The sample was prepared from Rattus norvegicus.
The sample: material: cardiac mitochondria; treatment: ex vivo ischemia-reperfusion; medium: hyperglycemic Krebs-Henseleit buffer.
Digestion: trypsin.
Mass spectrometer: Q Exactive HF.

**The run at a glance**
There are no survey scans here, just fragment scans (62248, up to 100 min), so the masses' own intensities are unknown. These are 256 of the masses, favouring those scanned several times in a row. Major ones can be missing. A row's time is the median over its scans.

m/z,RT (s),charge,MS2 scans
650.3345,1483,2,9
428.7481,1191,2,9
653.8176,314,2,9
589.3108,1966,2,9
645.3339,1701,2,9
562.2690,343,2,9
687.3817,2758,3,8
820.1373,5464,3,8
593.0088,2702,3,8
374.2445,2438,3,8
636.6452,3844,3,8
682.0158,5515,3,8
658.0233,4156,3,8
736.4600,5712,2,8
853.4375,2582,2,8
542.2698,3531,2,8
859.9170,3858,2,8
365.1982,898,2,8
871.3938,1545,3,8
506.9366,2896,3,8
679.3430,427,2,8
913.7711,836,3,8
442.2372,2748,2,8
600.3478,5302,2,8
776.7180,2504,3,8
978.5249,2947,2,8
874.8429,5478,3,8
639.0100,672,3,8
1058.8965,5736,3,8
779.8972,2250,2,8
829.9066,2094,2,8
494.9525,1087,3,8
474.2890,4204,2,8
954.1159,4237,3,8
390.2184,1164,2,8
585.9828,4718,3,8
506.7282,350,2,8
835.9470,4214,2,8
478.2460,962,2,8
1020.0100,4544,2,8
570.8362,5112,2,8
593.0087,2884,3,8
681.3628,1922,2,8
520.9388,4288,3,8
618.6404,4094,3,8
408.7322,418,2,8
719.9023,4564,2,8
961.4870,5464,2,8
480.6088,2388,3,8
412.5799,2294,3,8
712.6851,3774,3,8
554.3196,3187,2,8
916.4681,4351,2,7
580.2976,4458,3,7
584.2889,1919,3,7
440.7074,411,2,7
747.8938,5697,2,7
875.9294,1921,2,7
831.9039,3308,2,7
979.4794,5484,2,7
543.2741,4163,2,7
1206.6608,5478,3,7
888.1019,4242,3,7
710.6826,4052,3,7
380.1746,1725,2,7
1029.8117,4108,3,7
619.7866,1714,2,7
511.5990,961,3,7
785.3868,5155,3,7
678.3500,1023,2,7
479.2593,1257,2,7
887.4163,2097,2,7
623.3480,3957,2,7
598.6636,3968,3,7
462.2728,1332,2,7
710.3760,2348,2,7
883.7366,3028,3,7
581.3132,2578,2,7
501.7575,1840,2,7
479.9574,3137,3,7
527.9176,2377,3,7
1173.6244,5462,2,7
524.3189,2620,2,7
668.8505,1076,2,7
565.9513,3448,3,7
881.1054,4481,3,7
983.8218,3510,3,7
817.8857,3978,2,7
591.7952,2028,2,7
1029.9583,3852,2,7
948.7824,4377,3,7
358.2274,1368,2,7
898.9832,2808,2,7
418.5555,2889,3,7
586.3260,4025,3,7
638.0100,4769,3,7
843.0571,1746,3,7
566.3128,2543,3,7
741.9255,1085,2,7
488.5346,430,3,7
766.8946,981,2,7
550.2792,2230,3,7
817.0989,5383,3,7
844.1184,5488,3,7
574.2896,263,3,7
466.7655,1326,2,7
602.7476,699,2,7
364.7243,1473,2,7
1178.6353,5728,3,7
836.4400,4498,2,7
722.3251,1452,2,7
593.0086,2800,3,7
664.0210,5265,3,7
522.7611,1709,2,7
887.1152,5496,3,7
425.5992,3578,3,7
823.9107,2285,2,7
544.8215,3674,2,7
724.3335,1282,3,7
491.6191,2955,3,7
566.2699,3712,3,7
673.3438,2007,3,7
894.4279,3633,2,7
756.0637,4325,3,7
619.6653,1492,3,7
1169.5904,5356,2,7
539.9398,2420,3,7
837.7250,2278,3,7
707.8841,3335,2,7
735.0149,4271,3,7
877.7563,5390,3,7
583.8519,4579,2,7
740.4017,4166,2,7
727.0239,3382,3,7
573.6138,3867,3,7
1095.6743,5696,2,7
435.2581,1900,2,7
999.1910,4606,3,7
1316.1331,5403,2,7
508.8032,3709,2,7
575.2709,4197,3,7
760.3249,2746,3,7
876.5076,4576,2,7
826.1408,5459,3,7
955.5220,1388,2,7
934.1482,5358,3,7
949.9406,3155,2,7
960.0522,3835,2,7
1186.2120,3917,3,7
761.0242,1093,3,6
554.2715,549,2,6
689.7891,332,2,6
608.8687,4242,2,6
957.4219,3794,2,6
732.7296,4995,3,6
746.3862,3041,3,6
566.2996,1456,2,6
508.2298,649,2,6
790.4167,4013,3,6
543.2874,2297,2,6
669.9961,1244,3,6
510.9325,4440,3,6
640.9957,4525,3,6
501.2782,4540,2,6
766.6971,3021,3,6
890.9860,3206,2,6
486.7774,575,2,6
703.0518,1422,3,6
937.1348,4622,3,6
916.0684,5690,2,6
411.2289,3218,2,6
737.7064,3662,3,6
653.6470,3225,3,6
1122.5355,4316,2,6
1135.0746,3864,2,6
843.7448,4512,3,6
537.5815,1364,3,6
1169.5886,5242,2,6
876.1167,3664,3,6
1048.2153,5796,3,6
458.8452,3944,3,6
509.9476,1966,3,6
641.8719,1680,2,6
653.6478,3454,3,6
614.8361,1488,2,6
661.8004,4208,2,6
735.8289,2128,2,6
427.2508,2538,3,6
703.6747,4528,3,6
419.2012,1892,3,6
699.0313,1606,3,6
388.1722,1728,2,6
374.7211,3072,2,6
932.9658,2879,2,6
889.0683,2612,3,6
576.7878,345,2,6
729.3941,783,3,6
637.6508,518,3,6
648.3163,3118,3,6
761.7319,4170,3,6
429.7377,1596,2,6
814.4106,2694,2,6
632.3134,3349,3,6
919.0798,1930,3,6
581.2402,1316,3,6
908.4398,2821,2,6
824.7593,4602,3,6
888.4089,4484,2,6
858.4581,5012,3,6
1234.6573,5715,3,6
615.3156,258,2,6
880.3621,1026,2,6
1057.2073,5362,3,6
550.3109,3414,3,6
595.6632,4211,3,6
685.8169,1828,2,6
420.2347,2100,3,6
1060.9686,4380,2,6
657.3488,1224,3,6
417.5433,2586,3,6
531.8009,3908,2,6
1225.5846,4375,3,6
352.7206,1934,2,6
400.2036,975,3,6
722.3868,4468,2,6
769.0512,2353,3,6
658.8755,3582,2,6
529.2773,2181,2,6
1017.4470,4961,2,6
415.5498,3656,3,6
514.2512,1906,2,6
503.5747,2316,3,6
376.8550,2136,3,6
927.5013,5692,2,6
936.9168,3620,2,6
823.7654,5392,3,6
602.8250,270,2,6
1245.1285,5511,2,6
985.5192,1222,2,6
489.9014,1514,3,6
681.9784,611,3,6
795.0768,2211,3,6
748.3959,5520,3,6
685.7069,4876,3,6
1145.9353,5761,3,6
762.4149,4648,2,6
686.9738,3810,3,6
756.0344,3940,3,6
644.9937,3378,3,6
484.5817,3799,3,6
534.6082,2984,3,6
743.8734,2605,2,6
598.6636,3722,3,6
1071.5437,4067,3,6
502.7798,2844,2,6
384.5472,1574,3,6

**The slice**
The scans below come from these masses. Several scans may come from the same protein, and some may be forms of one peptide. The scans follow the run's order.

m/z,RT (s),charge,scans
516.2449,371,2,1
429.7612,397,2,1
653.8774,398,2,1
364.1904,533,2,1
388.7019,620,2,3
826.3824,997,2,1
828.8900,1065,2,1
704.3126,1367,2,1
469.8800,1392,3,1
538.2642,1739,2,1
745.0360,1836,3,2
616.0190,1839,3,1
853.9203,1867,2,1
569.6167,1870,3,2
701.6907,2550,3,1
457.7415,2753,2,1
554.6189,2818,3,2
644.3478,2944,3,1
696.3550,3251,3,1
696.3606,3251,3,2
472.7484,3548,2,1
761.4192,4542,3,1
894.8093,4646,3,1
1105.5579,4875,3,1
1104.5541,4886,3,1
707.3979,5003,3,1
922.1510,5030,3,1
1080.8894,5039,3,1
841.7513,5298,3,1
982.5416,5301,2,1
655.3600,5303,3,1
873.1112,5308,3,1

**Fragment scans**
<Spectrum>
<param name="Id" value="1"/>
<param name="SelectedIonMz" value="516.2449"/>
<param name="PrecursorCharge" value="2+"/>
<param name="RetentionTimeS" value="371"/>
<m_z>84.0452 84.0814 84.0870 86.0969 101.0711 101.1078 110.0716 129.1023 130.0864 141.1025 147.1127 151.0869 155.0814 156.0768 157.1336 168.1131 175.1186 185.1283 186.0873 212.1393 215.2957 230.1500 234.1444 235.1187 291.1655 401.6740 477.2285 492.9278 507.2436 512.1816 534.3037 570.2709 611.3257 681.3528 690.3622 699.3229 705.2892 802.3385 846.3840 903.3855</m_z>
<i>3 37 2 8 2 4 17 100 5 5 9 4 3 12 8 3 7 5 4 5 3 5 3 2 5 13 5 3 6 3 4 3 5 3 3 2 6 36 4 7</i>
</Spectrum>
Peak annotations: 147.1127 y1, 234.1444 y2, 291.1655 y3, 477.2285 y5, 705.2892 y6, 802.3385 y7, 401.6740 y7^2+, 903.3855 y8, 230.1500 b2, 129.1023 y1-H2O, 130.0864 y1-NH3, 212.1393 b2-H2O, 101.1078 a1, 507.2436 precursor-H2O^2+, 512.1816 PC[Nethylmaleimide]GE internal, 84.0452 imm E-H2O, 84.0814 imm K-NH3
Candidate peptides:
1. KTPC[Nethylmaleimide]GEGSK (99%)

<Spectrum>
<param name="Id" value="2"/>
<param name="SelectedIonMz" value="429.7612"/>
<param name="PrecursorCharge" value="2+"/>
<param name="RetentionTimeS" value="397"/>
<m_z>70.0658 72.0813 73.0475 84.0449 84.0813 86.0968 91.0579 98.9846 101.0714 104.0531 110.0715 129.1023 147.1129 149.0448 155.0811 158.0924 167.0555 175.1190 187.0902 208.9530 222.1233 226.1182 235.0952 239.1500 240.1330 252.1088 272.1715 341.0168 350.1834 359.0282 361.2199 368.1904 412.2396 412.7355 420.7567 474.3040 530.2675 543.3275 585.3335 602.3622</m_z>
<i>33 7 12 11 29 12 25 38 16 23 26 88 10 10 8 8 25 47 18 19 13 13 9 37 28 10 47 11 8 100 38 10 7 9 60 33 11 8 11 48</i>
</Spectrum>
Peak annotations: 175.1190 y1, 361.2199 y3, 474.3040 y4, 602.3622 y5, 585.3335 b5, 158.0924 y1-NH3, 239.1500 b2-H2O, 240.1330 b2-NH3, 368.1904 b3-NH3, 101.0714 a1, 420.7567 precursor-H2O^2+, 72.0813 imm V, 84.0449 imm Q-NH3, 84.0813 imm K-NH3, 86.0968 imm L/I
Candidate peptides:
1. QKQISVR (99%)

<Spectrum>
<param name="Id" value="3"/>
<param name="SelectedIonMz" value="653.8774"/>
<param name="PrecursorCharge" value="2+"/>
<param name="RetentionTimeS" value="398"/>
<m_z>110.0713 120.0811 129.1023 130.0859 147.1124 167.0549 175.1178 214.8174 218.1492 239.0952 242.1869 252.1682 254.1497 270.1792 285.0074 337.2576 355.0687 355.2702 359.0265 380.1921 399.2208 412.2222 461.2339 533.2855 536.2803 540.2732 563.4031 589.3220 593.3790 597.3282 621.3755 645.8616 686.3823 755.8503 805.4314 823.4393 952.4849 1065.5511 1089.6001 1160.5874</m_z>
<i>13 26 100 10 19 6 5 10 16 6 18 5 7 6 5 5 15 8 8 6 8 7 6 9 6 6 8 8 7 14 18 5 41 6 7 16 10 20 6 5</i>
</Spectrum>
Peak annotations: 147.1124 y1, 218.1492 y2, 461.2339 y4, 589.3220 y5, 686.3823 y6, 823.4393 y7, 412.2222 y7^2+, 952.4849 y8, 1065.5511 y9, 533.2855 y9^2+, 597.3282 y10^2+, 242.1869 b2, 355.2702 b3, 621.3755 b5, 1089.6001 b9, 129.1023 y1-H2O, 130.0859 y1-NH3, 805.4314 y7-H2O, 337.2576 b3-H2O, 593.3790 a5, 380.1921 LEH internal, 540.2732 PKNEA internal, 110.0713 imm H
Candidate peptides:
1. LKLEHPKNEAK (99%)

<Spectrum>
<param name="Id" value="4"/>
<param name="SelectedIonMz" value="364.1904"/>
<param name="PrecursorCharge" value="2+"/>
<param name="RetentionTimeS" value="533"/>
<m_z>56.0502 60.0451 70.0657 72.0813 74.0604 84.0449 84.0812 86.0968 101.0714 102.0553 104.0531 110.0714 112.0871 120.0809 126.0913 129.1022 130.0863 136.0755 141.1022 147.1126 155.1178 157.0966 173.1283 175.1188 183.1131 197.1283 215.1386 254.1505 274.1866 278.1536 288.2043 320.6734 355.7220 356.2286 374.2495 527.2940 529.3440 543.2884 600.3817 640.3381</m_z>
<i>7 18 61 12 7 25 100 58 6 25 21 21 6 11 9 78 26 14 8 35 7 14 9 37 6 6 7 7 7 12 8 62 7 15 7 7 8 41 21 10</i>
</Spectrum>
Peak annotations: 175.1188 y1, 543.2884 y5, 640.3381 y6, 320.6734 y6^2+, 60.0451 a1, 157.0966 a2, 70.0657 imm P, 112.0871 imm R-NH3
Candidate peptides:
1. SPSSPPR (85%)
2. none of these (15%)

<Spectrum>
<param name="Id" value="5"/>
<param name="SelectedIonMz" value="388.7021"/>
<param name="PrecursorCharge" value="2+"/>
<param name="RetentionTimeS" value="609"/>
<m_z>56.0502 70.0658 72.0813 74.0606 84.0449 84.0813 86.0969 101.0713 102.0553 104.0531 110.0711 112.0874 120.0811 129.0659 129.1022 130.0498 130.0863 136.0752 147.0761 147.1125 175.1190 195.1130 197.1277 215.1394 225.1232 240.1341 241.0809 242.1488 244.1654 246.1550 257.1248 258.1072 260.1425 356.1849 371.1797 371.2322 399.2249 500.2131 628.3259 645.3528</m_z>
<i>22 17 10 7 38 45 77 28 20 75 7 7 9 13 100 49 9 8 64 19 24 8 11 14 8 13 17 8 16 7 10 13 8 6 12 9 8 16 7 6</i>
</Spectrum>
Peak annotations: no ion series assigned
Candidate peptides: no peptide assigned

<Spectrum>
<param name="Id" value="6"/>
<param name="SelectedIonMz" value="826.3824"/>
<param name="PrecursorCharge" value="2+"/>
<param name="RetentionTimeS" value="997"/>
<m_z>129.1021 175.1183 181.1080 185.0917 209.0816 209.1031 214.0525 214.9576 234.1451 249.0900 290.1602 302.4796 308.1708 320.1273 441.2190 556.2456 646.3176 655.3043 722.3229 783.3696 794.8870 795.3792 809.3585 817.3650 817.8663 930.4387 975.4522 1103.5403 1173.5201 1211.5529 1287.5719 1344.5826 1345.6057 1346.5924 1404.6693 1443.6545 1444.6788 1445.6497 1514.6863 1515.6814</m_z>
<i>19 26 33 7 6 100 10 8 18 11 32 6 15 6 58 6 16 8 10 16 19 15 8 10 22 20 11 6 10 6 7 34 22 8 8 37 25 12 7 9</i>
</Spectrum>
Peak annotations: 175.1183 y1, 441.2190 y3, 556.2456 y4, 655.3043 y5, 783.3696 y7, 930.4387 y8, 1173.5201 y10, 1287.5719 y11, 1344.5826 y12, 1443.6545 y13, 1514.6863 y14, 209.1031 b2, 308.1708 b3, 722.3229 b7, 1211.5529 b12, 290.1602 b3-H2O, 181.1080 a2, 817.3650 precursor-H2O^2+, 817.8663 precursor-NH3^2+, 1515.6814 y14 M+1
Candidate peptides:
1. HAVGNNEFGAVDHER (99%)
Apparently also in the isolation window: TM[Oxidation]ATEKTNNPWESK/2 at m/z 826.88, with 234.1451 y2, 249.0900 b2, 320.1273 b3, 646.3176 y5, 975.4522 y8, 1103.5403 y9, 1404.6693 y12

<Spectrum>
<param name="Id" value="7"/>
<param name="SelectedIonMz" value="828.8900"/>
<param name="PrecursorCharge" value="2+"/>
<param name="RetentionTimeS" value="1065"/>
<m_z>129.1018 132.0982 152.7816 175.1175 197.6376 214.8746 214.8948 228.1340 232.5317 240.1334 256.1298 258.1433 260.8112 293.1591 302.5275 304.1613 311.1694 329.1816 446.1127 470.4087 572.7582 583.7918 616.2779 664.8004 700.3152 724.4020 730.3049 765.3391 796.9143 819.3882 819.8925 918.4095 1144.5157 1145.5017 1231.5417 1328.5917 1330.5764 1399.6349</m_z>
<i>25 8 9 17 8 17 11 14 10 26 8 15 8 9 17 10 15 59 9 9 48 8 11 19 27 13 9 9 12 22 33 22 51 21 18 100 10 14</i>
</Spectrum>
Peak annotations: 175.1175 y1, 918.4095 y8, 1144.5157 y10, 572.7582 y10^2+, 1231.5417 y11, 616.2779 y11^2+, 1328.5917 y12, 664.8004 y12^2+, 1399.6349 y13, 700.3152 y13^2+, 258.1433 b2, 329.1816 b3, 240.1334 b2-H2O, 311.1694 b3-H2O, 819.8925 precursor-H2O^2+, 256.1298 APS internal
Candidate peptides:
1. EKAPSPEAEDEEVAR (90%)

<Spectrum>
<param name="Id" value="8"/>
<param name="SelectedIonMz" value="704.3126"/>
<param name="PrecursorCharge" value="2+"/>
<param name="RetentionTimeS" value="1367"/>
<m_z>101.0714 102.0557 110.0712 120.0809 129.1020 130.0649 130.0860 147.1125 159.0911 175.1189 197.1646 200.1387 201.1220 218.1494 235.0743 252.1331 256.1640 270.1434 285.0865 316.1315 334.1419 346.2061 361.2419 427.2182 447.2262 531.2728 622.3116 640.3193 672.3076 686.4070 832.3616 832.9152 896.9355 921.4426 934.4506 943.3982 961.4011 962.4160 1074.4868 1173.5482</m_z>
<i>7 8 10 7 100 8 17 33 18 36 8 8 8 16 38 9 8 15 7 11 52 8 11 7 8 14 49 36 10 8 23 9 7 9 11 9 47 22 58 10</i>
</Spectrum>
Peak annotations: 175.1189 y1, 531.2728 y3, 832.3616 y6, 961.4011 y7, 1074.4868 y8, 1173.5482 y9, 235.0743 b2, 334.1419 b3, 447.2262 b4, 943.3982 y7-H2O, 270.1434 b3-CH4SO, 316.1315 b3-H2O, 102.0557 imm E
Candidate peptides:
1. M[Oxidation]SVIEEGDC[Nethylmaleimide]KR (99%)

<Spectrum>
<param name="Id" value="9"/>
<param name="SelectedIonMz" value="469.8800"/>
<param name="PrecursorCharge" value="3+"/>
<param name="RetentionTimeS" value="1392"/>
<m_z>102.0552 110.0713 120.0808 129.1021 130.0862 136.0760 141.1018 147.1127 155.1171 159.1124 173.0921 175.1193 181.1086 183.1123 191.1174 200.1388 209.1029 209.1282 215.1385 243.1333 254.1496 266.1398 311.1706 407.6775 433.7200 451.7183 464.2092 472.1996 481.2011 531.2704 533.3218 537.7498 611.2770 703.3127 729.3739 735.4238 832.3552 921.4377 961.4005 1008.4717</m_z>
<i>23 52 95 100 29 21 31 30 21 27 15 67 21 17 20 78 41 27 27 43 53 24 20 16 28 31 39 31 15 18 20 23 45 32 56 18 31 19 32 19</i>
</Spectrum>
Same neutral mass as scan 8, in a different charge state and at about the same time. The peaks in common include scan 8's y1, y3, y6 and y7.
Peak annotations: 175.1193 y1, 531.2704 y3, 266.1398 y3^2+, 703.3127 y5, 832.3552 y6, 961.4005 y7, 481.2011 y7^2+, 537.7498 y8^2+, 407.6775 y6-H2O^2+, 472.1996 y7-H2O^2+, 464.2092 precursor-NH3^3+, 102.0552 imm E
Candidate peptides:
1. M[Oxidation]SVIEEGDC[Nethylmaleimide]KR (99%)

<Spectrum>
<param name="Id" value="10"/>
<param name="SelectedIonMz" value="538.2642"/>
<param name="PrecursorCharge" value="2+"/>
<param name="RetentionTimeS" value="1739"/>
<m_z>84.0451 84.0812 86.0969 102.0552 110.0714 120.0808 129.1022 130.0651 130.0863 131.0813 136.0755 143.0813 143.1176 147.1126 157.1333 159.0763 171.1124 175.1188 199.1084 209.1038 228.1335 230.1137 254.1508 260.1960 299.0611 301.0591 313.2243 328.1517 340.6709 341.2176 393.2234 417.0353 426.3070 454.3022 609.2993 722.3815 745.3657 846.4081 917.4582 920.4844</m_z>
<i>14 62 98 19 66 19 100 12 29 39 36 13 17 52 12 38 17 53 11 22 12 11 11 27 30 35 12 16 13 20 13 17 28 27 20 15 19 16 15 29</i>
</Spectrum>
Peak annotations: 175.1188 y1, 745.3657 y5, 846.4081 y6, 917.4582 y7, 159.0763 b2, 230.1137 b3, 131.0813 a2, 84.0451 imm Q-NH3, 86.0969 imm L/I
Candidate peptides:
1. SAATC[Nethylmaleimide]LQTR (99%)

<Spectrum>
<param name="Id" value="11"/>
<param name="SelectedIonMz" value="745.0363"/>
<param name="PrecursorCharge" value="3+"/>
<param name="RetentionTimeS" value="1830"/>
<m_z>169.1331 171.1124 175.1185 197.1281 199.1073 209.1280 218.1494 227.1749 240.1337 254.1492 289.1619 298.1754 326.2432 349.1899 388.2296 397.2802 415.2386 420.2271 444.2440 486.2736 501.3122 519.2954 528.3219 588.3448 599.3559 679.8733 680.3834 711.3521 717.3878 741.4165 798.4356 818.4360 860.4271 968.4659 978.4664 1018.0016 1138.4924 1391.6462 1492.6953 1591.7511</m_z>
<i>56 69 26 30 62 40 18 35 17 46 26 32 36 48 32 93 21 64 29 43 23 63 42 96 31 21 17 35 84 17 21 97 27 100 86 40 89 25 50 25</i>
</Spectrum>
Peak annotations: no ion series assigned
Candidate peptides: no peptide assigned

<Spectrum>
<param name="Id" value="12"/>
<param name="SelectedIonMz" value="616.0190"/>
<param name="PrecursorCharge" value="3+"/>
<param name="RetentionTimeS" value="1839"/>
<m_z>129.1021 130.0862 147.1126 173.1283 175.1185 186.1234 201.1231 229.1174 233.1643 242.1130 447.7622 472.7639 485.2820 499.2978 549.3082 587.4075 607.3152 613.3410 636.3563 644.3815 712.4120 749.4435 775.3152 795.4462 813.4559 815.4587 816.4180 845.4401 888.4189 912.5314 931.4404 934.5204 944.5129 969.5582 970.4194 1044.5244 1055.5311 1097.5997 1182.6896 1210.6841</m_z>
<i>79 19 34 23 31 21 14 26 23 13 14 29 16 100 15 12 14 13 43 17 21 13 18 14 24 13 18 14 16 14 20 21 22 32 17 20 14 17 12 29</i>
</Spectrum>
Peak annotations: 175.1185 y1, 499.2978 y5, 636.3563 y6, 749.4435 y7, 934.5204 y9, 613.3410 b6, 712.4120 b7, 813.4559 b8, 912.5314 b9, 1097.5997 b11, 549.3082 b11^2+, 1210.6841 b12, 795.4462 b8-H2O, 447.7622 b9-H2O^2+, 1182.6896 a12, 173.1283 VT-CO internal, 201.1231 VT internal
Candidate peptides:
1. RLQGTGVTVNALHPGVAR (90%)

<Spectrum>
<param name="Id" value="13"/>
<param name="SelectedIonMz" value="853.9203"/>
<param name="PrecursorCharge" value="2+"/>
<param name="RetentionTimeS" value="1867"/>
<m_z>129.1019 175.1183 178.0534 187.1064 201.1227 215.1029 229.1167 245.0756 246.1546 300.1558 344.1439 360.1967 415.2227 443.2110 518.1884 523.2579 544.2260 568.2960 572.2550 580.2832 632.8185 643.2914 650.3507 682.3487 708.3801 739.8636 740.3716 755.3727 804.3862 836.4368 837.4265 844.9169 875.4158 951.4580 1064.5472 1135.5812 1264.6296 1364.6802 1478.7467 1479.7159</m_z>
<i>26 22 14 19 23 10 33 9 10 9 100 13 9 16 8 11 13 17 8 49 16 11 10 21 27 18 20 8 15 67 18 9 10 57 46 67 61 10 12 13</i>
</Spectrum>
Peak annotations: 175.1183 y1, 246.1546 y2, 360.1967 y3, 523.2579 y4, 580.2832 y5, 708.3801 y6, 836.4368 y7, 951.4580 y8, 1064.5472 y9, 1135.5812 y10, 568.2960 y10^2+, 1264.6296 y11, 632.8185 y11^2+, 682.3487 y12^2+, 739.8636 y13^2+, 804.3862 y14^2+, 229.1167 b2, 344.1439 b3, 443.2110 b4, 572.2550 b5, 643.2914 b6, 201.1227 a2, 844.9169 precursor-H2O^2+, 187.1064 DV-CO internal, 215.1029 DV internal, 245.0756 ED internal, 300.1558 VEA internal, 740.3716 y13^2+ M+1
Candidate peptides:
1. VEDVEALDQKGYNAR (99%)

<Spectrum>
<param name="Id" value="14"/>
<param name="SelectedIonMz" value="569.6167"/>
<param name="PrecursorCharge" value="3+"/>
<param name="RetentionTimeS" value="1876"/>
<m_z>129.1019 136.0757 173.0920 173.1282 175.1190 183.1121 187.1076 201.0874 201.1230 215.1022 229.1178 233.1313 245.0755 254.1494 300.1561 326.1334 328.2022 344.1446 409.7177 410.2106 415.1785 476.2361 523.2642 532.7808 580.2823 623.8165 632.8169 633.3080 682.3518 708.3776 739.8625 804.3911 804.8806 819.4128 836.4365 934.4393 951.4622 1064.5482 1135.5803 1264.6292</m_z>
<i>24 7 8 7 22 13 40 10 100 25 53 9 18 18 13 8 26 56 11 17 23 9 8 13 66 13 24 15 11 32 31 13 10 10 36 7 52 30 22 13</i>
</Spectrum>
The same neutral mass as scan 13, at another charge and at about the same time. The peaks in common include that scan's y8, y9, y10, y11, y11^2+, y12^2+, y13^2+ and y14^2+.
Peak annotations: 175.1190 y1, 523.2642 y4, 580.2823 y5, 708.3776 y6, 836.4365 y7, 951.4622 y8, 476.2361 y8^2+, 1064.5482 y9, 532.7808 y9^2+, 1135.5803 y10, 1264.6292 y11, 632.8169 y11^2+, 682.3518 y12^2+, 739.8625 y13^2+, 804.3911 y14^2+, 229.1178 b2, 344.1446 b3, 819.4128 y7-NH3, 410.2106 y7-NH3^2+, 934.4393 y8-NH3, 623.8165 y11-H2O^2+, 326.1334 b3-H2O, 201.1230 a2, 173.0920 EA-CO internal, 187.1076 DV-CO internal, 201.0874 EA internal, 215.1022 DV internal, 245.0755 ED internal, 300.1561 VEA internal, 415.1785 DVEA internal, 136.0757 imm Y
Candidate peptides:
1. VEDVEALDQKGYNAR (99%)

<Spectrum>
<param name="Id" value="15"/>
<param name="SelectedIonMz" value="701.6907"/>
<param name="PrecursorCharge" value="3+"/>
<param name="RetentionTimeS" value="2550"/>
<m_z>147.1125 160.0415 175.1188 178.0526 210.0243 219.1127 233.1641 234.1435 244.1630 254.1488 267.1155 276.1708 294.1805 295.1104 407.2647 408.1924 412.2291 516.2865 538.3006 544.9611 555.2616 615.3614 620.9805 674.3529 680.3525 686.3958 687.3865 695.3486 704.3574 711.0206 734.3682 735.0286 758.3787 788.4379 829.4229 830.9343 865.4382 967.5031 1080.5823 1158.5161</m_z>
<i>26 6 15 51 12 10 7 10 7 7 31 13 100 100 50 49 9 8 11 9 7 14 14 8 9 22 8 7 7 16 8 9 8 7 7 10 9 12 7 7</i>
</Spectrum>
Peak annotations: 175.1188 y1, 516.2865 y5, 615.3614 y6, 686.3958 y7, 412.2291 y8^2+, 967.5031 y10, 1080.5823 y11, 704.3574 y13^2+, 829.4229 y15^2+, 695.3486 y13-H2O^2+, 680.3525 precursor-CH4SO^3+
Candidate peptides:
1. INM[Oxidation]AHLC[Nethylmaleimide]VIGSHAVNGVAR (90%)

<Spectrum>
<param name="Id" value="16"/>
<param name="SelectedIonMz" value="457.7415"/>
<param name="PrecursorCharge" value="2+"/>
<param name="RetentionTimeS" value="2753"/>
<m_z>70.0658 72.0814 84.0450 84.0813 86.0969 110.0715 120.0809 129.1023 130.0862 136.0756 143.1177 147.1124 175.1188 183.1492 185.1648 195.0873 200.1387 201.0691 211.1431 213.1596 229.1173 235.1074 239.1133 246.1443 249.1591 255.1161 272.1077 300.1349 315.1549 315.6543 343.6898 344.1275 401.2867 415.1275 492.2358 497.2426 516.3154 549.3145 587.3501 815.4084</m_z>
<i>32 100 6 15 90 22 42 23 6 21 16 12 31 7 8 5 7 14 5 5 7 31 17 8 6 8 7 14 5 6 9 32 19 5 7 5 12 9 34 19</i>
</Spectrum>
Peak annotations: 175.1188 y1, 401.2867 y3, 516.3154 y4, 587.3501 y5, 815.4084 y6, 300.1349 a2, 229.1173 DL internal, 415.1275 C[Nethylmaleimide]AD internal, 72.0814 imm V, 86.0969 imm L/I
Candidate peptides:
1. VC[Nethylmaleimide]ADLIR (99%)

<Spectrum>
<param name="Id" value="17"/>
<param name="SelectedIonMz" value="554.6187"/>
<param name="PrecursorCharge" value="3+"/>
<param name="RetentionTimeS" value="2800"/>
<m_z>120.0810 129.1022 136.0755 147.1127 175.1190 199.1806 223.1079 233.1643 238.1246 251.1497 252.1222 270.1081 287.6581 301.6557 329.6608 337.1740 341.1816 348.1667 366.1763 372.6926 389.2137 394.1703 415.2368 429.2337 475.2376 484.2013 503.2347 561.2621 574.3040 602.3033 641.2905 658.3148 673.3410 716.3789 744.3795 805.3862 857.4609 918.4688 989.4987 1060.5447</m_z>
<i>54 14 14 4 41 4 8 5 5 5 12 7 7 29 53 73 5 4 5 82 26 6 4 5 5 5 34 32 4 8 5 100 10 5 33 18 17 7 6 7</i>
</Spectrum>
Peak annotations: 175.1190 y1, 389.2137 y3, 561.2621 y5, 658.3148 y6, 329.6608 y6^2+, 805.3862 y7, 918.4688 y8, 989.4987 y9, 1060.5447 y10, 251.1497 b2, 366.1763 b3, 503.2347 b4, 252.1222 b4^2+, 602.3033 b5, 301.6557 b5^2+, 673.3410 b6, 337.1740 b6^2+, 744.3795 b7, 372.6926 b7^2+, 857.4609 b8, 429.2337 b8^2+, 641.2905 y6-NH3, 348.1667 b3-H2O, 475.2376 a4, 716.3789 a7, 270.1081 PGD internal, 415.2368 LFPG internal, 484.2013 PGDVD internal, 120.0810 imm F
Candidate peptides:
1. HLDHVAALFPGDVDR (99%)

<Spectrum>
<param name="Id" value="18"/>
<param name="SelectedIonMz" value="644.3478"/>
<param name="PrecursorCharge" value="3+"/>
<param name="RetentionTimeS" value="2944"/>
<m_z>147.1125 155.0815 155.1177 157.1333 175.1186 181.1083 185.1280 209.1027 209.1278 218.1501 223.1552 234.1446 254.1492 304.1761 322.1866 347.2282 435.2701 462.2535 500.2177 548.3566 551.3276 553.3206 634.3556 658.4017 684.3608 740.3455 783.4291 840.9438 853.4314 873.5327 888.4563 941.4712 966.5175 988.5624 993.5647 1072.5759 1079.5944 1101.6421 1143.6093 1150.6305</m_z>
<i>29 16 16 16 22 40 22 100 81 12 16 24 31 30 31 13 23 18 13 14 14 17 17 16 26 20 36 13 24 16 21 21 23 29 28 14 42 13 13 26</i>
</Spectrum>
Peak annotations: 175.1186 y1, 658.4017 y5, 783.4291 y14^2+, 840.9438 y15^2+, 223.1552 a2
Candidate peptides:
1. HLDHVAALFPGDVDRLR (90%)
Apparently also in the isolation window: HALIIYDDLSK/2 at m/z 644.35, with 147.1125 y1, 209.1027 b2, 234.1446 y2, 322.1866 b3, 347.2282 y3, 435.2701 b4, 462.2535 y4, 548.3566 b5, 740.3455 y6, 853.4314 y7, 941.4712 b8, 966.5175 y8, 1079.5944 y9, 1150.6305 y10

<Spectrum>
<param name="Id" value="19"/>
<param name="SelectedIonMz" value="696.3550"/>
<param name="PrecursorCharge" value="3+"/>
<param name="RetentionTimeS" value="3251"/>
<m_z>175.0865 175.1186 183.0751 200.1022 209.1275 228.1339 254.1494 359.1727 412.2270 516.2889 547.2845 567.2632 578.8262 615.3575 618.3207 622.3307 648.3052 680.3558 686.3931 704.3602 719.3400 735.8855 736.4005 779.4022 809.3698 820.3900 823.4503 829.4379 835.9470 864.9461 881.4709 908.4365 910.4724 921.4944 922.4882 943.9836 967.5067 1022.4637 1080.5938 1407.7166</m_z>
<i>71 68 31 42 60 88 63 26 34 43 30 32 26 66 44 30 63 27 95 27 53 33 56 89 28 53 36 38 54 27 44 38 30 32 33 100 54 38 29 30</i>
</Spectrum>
Compared with scan 15, this peptide measures about 16.01 Da lighter. The peaks in common include scan 15's y5, y6, y7, y8^2+, y10, y11, y13^2+ and y15^2+.
Peak annotations: 175.1186 y1, 516.2889 y5, 615.3575 y6, 686.3931 y7, 823.4503 y8, 412.2270 y8^2+, 910.4724 y9, 967.5067 y10, 1080.5938 y11, 1407.7166 y13, 704.3602 y13^2+, 829.4379 y15^2+, 864.9461 y16^2+, 228.1339 b2, 359.1727 b3, 567.2632 b5, 680.3558 b6
Candidate peptides:
1. INMAHLC[Nethylmaleimide]VIGSHAVNGVAR (90%)

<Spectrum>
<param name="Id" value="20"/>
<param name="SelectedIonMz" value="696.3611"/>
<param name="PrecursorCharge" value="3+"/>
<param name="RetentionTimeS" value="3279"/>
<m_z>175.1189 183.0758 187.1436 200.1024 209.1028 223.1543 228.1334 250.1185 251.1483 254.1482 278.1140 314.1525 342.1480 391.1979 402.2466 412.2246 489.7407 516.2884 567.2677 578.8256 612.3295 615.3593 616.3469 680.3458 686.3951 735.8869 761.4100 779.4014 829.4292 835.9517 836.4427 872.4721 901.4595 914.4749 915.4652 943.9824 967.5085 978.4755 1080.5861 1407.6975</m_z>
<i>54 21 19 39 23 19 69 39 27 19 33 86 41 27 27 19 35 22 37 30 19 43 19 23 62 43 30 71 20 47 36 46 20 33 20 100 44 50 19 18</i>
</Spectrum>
The same precursor as scan 19 and at about the same time. The peaks in common include that scan's y5, y6, y7, y8^2+, y10, y11, y13 and y15^2+.
Peak annotations: 175.1189 y1, 402.2466 y4, 516.2884 y5, 615.3593 y6, 686.3951 y7, 412.2246 y8^2+, 967.5085 y10, 1080.5861 y11, 1407.6975 y13, 829.4292 y15^2+, 228.1334 b2, 567.2677 b5, 680.3458 b6, 978.4755 y18-H2O^2+, 342.1480 b3-NH3
Candidate peptides:
1. INMAHLC[Nethylmaleimide]VIGSHAVNGVAR (99%)

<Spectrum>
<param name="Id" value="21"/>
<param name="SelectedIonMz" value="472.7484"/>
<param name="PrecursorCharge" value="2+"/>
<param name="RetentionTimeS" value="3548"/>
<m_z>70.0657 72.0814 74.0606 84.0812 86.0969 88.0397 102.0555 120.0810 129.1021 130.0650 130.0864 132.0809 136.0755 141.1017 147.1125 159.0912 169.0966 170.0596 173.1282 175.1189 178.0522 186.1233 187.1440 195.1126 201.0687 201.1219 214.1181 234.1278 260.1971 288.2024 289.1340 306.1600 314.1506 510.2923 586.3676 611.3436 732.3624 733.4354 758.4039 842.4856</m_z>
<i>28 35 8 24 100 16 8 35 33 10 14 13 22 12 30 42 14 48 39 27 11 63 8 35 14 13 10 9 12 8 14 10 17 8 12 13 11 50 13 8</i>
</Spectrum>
Peak annotations: 147.1125 y1, 260.1971 y2, 510.2923 y4, 611.3436 y5, 758.4039 y6, 129.1021 y1-H2O, 130.0864 y1-NH3, 306.1600 a2, 74.0606 imm T, 84.0812 imm K-NH3, 86.0969 imm L/I, 120.0810 imm F, 136.0755 imm Y, 159.0912 imm W
Candidate peptides:
1. WFTSYLK (95%)

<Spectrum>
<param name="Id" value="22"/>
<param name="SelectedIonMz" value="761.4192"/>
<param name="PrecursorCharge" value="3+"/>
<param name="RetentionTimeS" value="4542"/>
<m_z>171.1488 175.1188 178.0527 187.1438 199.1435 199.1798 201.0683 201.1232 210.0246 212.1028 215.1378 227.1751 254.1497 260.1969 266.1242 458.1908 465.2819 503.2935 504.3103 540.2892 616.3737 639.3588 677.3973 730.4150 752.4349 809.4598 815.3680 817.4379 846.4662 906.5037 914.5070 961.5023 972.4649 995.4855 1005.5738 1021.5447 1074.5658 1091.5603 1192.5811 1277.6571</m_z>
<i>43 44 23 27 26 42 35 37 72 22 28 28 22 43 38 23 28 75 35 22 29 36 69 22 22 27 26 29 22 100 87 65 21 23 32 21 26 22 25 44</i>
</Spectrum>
Peak annotations: 260.1969 y2, 677.3973 y7, 1005.5738 y10, 503.2935 y10^2+, 199.1435 b2, 540.2892 b5, 639.3588 b6, 752.4349 b7, 809.4598 b8, 906.5037 b9, 1277.6571 b13, 1074.5658 b11-NH3, 171.1488 a2
Candidate peptides:
1. VVGFHVLGPNAGEVTQGFAAALK (90%)

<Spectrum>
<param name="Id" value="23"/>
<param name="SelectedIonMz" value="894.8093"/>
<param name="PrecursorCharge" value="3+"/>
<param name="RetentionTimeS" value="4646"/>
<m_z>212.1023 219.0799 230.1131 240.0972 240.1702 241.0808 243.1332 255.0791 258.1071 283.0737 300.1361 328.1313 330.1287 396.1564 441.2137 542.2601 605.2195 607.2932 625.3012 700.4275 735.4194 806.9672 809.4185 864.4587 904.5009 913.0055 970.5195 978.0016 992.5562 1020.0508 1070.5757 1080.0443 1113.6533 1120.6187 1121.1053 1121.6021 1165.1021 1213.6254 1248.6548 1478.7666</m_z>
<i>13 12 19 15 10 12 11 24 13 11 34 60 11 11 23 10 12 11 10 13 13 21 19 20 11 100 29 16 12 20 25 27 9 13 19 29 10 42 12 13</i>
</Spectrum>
Peak annotations: 700.4275 y6, 1113.6533 y9, 806.9672 y14^2+, 913.0055 y16^2+, 970.5195 y17^2+, 1020.0508 y18^2+, 1070.5757 y19^2+, 1121.1053 y20^2+, 328.1313 b2, 441.2137 b3, 542.2601 b4, 904.5009 y16-NH3^2+, 625.3012 b5-H2O, 300.1361 a2, 243.1332 LE internal, 1121.6021 y20^2+ M+1
Candidate peptides:
1. C[Nethylmaleimide]VLTTVDPDTGIIDRKEPLETLK picked at isotope +1 (90%)

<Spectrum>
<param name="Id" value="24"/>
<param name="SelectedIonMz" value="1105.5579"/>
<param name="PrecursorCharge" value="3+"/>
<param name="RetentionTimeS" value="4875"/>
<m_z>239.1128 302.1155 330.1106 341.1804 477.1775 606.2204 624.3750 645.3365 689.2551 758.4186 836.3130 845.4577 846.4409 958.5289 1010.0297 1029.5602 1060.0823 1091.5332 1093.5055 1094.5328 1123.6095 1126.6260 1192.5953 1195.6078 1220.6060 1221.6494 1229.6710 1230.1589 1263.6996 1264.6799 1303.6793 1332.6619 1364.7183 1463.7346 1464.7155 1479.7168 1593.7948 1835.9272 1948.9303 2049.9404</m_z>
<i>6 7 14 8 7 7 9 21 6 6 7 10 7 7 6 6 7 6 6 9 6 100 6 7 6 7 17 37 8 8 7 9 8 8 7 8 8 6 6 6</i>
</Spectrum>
Peak annotations: 645.3365 y5, 758.4186 y6, 845.4577 y7, 958.5289 y8, 1029.5602 y9, 1126.6260 y10, 1263.6996 y11, 1364.7183 y12, 1593.7948 y14, 1010.0297 y18^2+, 1123.6095 y20^2+, 1229.6710 y22^2+, 330.1106 b2, 477.1775 b3, 606.2204 b4, 1093.5055 b18^2+, 689.2551 b5-H2O, 836.3130 b6-H2O, 302.1155 a2, 239.1128 TH internal, 341.1804 PDK internal
Candidate peptides:
1. TC[Nethylmaleimide]FETFPDKVAIQLNDTHPALSIPELMR picked at isotope +3 (99%)

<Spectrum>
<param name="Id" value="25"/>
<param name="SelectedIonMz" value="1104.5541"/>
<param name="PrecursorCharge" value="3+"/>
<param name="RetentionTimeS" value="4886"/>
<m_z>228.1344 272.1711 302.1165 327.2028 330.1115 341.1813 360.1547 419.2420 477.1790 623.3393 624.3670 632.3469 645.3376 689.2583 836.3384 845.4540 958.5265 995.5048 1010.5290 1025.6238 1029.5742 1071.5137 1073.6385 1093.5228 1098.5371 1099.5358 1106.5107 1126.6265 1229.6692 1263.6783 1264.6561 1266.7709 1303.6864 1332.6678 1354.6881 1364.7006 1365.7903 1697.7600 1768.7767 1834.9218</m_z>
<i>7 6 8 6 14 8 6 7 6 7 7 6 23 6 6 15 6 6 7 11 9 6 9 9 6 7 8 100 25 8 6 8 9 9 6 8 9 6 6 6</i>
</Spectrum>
Peak annotations: 419.2420 y3, 645.3376 y5, 845.4540 y7, 1029.5742 y9, 1126.6265 y10, 1263.6783 y11, 632.3469 y11^2+, 330.1115 b2, 477.1790 b3, 1093.5228 b18^2+, 623.3393 y11-H2O^2+, 689.2583 b5-H2O, 302.1165 a2, 1098.5371 precursor-H2O^3+, 228.1344 LN internal, 341.1813 PDK internal, 360.1547 FPD internal, 624.3670 PDKVAI internal
Candidate peptides:
1. TC[Nethylmaleimide]FETFPDKVAIQLNDTHPALSIPELMR (90%)

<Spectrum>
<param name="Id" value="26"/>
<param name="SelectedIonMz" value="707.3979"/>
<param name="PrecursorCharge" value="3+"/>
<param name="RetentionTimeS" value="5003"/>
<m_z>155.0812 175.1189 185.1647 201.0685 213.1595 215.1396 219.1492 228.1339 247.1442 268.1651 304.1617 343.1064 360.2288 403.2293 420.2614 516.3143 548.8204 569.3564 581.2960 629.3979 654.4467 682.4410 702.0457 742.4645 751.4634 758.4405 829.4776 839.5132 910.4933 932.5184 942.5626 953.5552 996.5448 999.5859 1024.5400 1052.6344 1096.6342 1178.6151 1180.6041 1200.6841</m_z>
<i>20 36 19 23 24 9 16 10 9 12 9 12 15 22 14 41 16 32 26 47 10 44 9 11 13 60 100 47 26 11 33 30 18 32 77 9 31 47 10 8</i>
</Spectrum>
Peak annotations: 175.1189 y1, 304.1617 y2, 403.2293 y3, 516.3143 y4, 629.3979 y5, 758.4405 y6, 829.4776 y7, 942.5626 y8, 999.5859 y9, 1096.6342 y10, 548.8204 y10^2+, 569.3564 b4, 682.4410 b5, 910.4933 b6, 1024.5400 b7, 1178.6151 b9, 581.2960 b9-NH3^2+, 654.4467 a5, 996.5448 a7, 155.0812 PG internal, 185.1647 IV-CO internal, 213.1595 IV internal, 268.1651 PGL internal, 343.1064 C[Nethylmaleimide]N internal
Candidate peptides:
1. RWLLLC[Nethylmaleimide]NPGLAEIIVER (99%)

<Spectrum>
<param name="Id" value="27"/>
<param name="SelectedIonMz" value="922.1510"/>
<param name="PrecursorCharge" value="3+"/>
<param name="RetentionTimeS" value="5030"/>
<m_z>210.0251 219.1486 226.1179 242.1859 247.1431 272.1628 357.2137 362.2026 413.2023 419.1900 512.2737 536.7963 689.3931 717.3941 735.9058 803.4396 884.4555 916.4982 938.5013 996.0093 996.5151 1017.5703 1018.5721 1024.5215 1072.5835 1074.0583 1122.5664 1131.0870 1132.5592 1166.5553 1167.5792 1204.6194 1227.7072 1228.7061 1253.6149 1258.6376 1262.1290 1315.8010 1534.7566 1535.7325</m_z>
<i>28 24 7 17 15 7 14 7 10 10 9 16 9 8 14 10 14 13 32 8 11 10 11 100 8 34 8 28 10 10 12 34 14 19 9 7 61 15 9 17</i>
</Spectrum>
Peak annotations: 916.4982 y8, 1072.5835 y9, 536.7963 y9^2+, 735.9058 y13^2+, 938.5013 y16^2+, 996.0093 y17^2+, 1024.5215 y18^2+, 1131.0870 y20^2+, 1204.6194 y21^2+, 1262.1290 y22^2+, 884.4555 y23^3+, 242.1859 b2, 357.2137 b3, 717.3941 b6, 1074.0583 b19^2+, 1122.5664 y20-NH3^2+, 1253.6149 y22-NH3^2+, 996.5151 y17^2+ M+1
Candidate peptides:
1. LKDFNVGDYIEAVLDRNLAENISR (90%)

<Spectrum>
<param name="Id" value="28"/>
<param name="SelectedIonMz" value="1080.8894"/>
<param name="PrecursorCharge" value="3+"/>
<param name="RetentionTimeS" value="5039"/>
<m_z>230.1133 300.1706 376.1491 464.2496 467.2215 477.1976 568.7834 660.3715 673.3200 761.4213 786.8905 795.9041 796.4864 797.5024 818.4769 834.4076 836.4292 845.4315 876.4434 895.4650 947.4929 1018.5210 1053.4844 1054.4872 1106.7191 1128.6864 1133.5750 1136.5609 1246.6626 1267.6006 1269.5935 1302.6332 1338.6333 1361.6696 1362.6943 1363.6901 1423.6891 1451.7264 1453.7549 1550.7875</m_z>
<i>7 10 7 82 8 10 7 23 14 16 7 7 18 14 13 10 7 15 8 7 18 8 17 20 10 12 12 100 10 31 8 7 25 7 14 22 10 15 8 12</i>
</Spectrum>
Peak annotations: 464.2496 y4, 660.3715 y6, 761.4213 y7, 876.4434 y8, 1136.5609 y10, 568.7834 y10^2+, 1267.6006 y11, 1338.6333 y12, 1451.7264 y13, 1550.7875 y14, 467.2215 b4, 834.4076 b8, 947.4929 b9, 1133.5750 b10, 1246.6626 b11, 1361.6696 b12, 795.9041 b14^2+, 845.4315 b15^2+, 786.8905 b14-H2O^2+, 836.4292 b15-H2O^2+, 230.1133 TQ internal, 300.1706 LW internal, 376.1491 PYD internal, 477.1976 PYDT internal, 673.3200 PYDTPV internal
Candidate peptides:
1. VEHTPNGVLWLDTQVVLAMPYDTPVPGYK picked at isotope +1 (99%)

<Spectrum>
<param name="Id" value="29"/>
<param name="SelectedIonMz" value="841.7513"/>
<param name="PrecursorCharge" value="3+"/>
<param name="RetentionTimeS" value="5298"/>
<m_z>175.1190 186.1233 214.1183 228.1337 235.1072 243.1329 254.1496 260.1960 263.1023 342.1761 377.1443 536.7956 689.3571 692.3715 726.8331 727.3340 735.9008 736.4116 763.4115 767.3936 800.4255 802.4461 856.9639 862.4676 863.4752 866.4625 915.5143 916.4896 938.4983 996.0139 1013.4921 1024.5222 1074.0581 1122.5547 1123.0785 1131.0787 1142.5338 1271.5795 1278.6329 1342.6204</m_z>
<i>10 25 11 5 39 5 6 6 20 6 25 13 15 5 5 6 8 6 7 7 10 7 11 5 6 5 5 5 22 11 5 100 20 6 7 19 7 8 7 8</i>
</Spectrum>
Relative to scan 27, the neutral mass is about 241.20 Da lighter. Shared peaks include scan 27's y8, y9^2+, y13^2+, y16^2+, y17^2+, y18^2+ and y20^2+.
Peak annotations: 175.1190 y1, 689.3571 y6, 802.4461 y7, 916.4896 y8, 536.7956 y9^2+, 735.9008 y13^2+, 800.4255 y14^2+, 856.9639 y15^2+, 938.4983 y16^2+, 996.0139 y17^2+, 1024.5222 y18^2+, 1074.0581 y19^2+, 1131.0787 y20^2+, 263.1023 b2, 377.1443 b3, 1122.5547 b20-H2O^2+, 235.1072 a2, 228.1337 NL internal, 243.1329 IE internal
Candidate peptides:
1. DFNVGDYIEAVLDRNLAENISR (99%)
Apparently also in the isolation window: NVQAEEM[Oxidation]VEFSSGLK/2 at m/z 842.40, with 214.1183 b2, 260.1960 y2, 342.1761 b3, 767.3936 y7, 866.4625 y8, 1013.4921 y9, 1142.5338 y10, 1271.5795 y11, 1342.6204 y12

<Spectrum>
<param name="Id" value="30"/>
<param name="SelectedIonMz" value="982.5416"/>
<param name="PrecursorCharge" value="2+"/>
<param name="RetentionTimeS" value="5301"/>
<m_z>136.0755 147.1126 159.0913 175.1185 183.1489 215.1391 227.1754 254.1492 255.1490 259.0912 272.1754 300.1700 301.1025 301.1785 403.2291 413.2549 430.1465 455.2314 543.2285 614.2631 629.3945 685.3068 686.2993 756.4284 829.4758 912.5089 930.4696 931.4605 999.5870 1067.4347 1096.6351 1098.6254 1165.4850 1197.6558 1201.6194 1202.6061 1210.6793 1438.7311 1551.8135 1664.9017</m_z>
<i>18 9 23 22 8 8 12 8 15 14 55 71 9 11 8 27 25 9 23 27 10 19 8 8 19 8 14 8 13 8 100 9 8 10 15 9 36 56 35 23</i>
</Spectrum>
Compared with scan 26, this peptide measures about 156.10 Da lighter. Recurring here: scan 26's y1, y3, y5, y7, y9 and y10. Shifted by that mass: scan 26's b4 to 413.2549 (b3 here).
Peak annotations: 175.1185 y1, 403.2291 y3, 629.3945 y5, 829.4758 y7, 999.5870 y9, 1096.6351 y10, 1210.6793 y11, 1438.7311 y12, 1551.8135 y13, 1664.9017 y14, 300.1700 b2, 413.2549 b3, 272.1754 a2, 227.1754 LL internal, 455.2314 LLC[Nethylmaleimide] internal, 159.0913 imm W
Candidate peptides:
1. WLLLC[Nethylmaleimide]NPGLAEIIVER (99%)

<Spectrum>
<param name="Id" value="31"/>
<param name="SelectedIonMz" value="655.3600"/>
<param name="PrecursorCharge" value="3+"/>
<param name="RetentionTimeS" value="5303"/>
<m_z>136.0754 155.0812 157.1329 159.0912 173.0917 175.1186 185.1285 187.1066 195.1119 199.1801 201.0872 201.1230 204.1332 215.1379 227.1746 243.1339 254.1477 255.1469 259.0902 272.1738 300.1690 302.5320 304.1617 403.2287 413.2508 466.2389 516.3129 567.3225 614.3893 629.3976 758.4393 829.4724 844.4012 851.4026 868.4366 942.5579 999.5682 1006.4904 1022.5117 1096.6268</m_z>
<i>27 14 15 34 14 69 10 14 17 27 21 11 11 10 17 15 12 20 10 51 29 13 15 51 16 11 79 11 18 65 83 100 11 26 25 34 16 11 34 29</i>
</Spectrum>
The same neutral mass as scan 30, in a different charge state and at about the same time. Recurring here: that scan's b2, b3, y1, y3, y5, y7 and y10.
Peak annotations: 175.1186 y1, 304.1617 y2, 403.2287 y3, 516.3129 y4, 629.3976 y5, 758.4393 y6, 829.4724 y7, 942.5579 y8, 1096.6268 y10, 300.1690 b2, 413.2508 b3, 868.4366 b6, 1022.5117 b8, 851.4026 b6-NH3, 272.1738 a2, 155.0812 PG internal, 157.1329 LA-CO internal, 173.0917 AE-CO internal, 185.1285 LA internal, 199.1801 LL-CO internal, 201.0872 AE internal, 215.1379 EI-CO internal, 227.1746 LL internal, 243.1339 EI internal, 159.0912 imm W
Candidate peptides:
1. WLLLC[Nethylmaleimide]NPGLAEIIVER (99%)

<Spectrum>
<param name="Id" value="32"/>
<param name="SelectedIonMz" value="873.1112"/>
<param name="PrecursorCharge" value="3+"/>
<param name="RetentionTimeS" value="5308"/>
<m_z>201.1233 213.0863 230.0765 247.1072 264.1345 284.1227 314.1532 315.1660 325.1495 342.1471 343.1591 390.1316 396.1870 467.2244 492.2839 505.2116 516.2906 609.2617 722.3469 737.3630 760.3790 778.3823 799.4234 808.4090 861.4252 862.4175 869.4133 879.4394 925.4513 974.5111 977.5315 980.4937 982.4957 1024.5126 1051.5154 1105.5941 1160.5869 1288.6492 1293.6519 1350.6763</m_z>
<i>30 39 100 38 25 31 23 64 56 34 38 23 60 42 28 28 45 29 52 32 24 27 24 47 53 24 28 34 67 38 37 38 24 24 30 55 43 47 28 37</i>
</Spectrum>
Peak annotations: 492.2839 y4, 977.5315 y9, 1105.5941 y11, 230.0765 b3, 343.1591 b4, 325.1495 b4-H2O, 315.1660 a4, 284.1227 PAD internal, 609.2617 PADPNN internal
Candidate peptides:
1. DGGIPADPNNIFLSTGASDAIVTMLK (60%)
2. none of these (40%)

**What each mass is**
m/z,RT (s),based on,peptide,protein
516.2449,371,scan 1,KTPC[Nethylmaleimide]GEGSK,Rps20
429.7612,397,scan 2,QKQISVR,Pygb
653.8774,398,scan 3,LKLEHPKNEAK,Pdp1
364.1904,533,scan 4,SPSSPPR,Rdh13
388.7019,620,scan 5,unassigned,-
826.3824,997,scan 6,HAVGNNEFGAVDHER,Pdp1
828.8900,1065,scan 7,EKAPSPEAEDEEVAR,Rdh13
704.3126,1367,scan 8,M[Oxidation]SVIEEGDC[Nethylmaleimide]KR,Pygb
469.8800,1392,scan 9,M[Oxidation]SVIEEGDC[Nethylmaleimide]KR,Pygb
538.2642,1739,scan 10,SAATC[Nethylmaleimide]LQTR,Pdp1
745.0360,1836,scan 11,unassigned,-
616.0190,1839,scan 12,RLQGTGVTVNALHPGVAR,Rdh13
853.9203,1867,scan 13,VEDVEALDQKGYNAR,a variant or close relative of Pygb
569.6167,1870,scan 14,VEDVEALDQKGYNAR,a variant or close relative of Pygb
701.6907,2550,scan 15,INM[Oxidation]AHLC[Nethylmaleimide]VIGSHAVNGVAR,Pygb
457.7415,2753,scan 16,VC[Nethylmaleimide]ADLIR,Rps20
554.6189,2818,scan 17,HLDHVAALFPGDVDR,Pygb
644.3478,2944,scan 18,HLDHVAALFPGDVDRLR,Pygb
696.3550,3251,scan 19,INMAHLC[Nethylmaleimide]VIGSHAVNGVAR,Pygb
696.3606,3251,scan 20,INMAHLC[Nethylmaleimide]VIGSHAVNGVAR,Pygb
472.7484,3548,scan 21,WFTSYLK,Mtarc2
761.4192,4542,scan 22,VVGFHVLGPNAGEVTQGFAAALK,Txnrd1
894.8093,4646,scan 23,C[Nethylmaleimide]VLTTVDPDTGIIDRKEPLETLK picked at isotope +1,Mtarc2
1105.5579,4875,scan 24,TC[Nethylmaleimide]FETFPDKVAIQLNDTHPALSIPELMR picked at isotope +3,Pygb
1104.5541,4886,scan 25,TC[Nethylmaleimide]FETFPDKVAIQLNDTHPALSIPELMR,Pygb
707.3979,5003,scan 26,RWLLLC[Nethylmaleimide]NPGLAEIIVER,Pygb
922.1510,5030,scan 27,LKDFNVGDYIEAVLDRNLAENISR,Pygb
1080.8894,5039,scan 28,VEHTPNGVLWLDTQVVLAMPYDTPVPGYK picked at isotope +1,Pygb
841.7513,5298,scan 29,DFNVGDYIEAVLDRNLAENISR,Pygb
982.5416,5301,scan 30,WLLLC[Nethylmaleimide]NPGLAEIIVER,Pygb
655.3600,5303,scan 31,WLLLC[Nethylmaleimide]NPGLAEIIVER,Pygb
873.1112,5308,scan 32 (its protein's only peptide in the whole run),DGGIPADPNNIFLSTGASDAIVTMLK (uncertain),"Gpt, if the peptide is right (rests on one peptide)"

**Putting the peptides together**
- Scans 1 and 16: 2 peptides of Small ribosomal subunit protein uS10 (Rps20, P60868). These scans cover residues 35-41 and 67-75 of its 119 residues.
- Scans 2, 8, 9, 13, 14, 15, 17, 18, 19, 20, 24, 25, 26, 27, 28, 29, 30 and 31: 12 peptides of Glycogen phosphorylase, brain form (Pygb, P53534) or of its close relatives.
- Scans 3, 6 and 10: 3 peptides of [Pyruvate dehydrogenase [acetyl-transferring]]-phosphatase 1, mitochondrial (Pdp1, O88483). These scans cover residues 128-136, 325-335 and 485-499 of its 538 residues.
- Scans 4, 7 and 12: 3 peptides of Retinol dehydrogenase 13 (Rdh13, A0ABK0LU16). These scans cover residues 18-24, 235-252 and 311-325 of its 352 residues.
- Scans 21 and 23: 2 peptides of Mitochondrial amidoxime reducing component 2 (Mtarc2, O88994). These scans cover residues 167-173 and 274-296 of its 338 residues.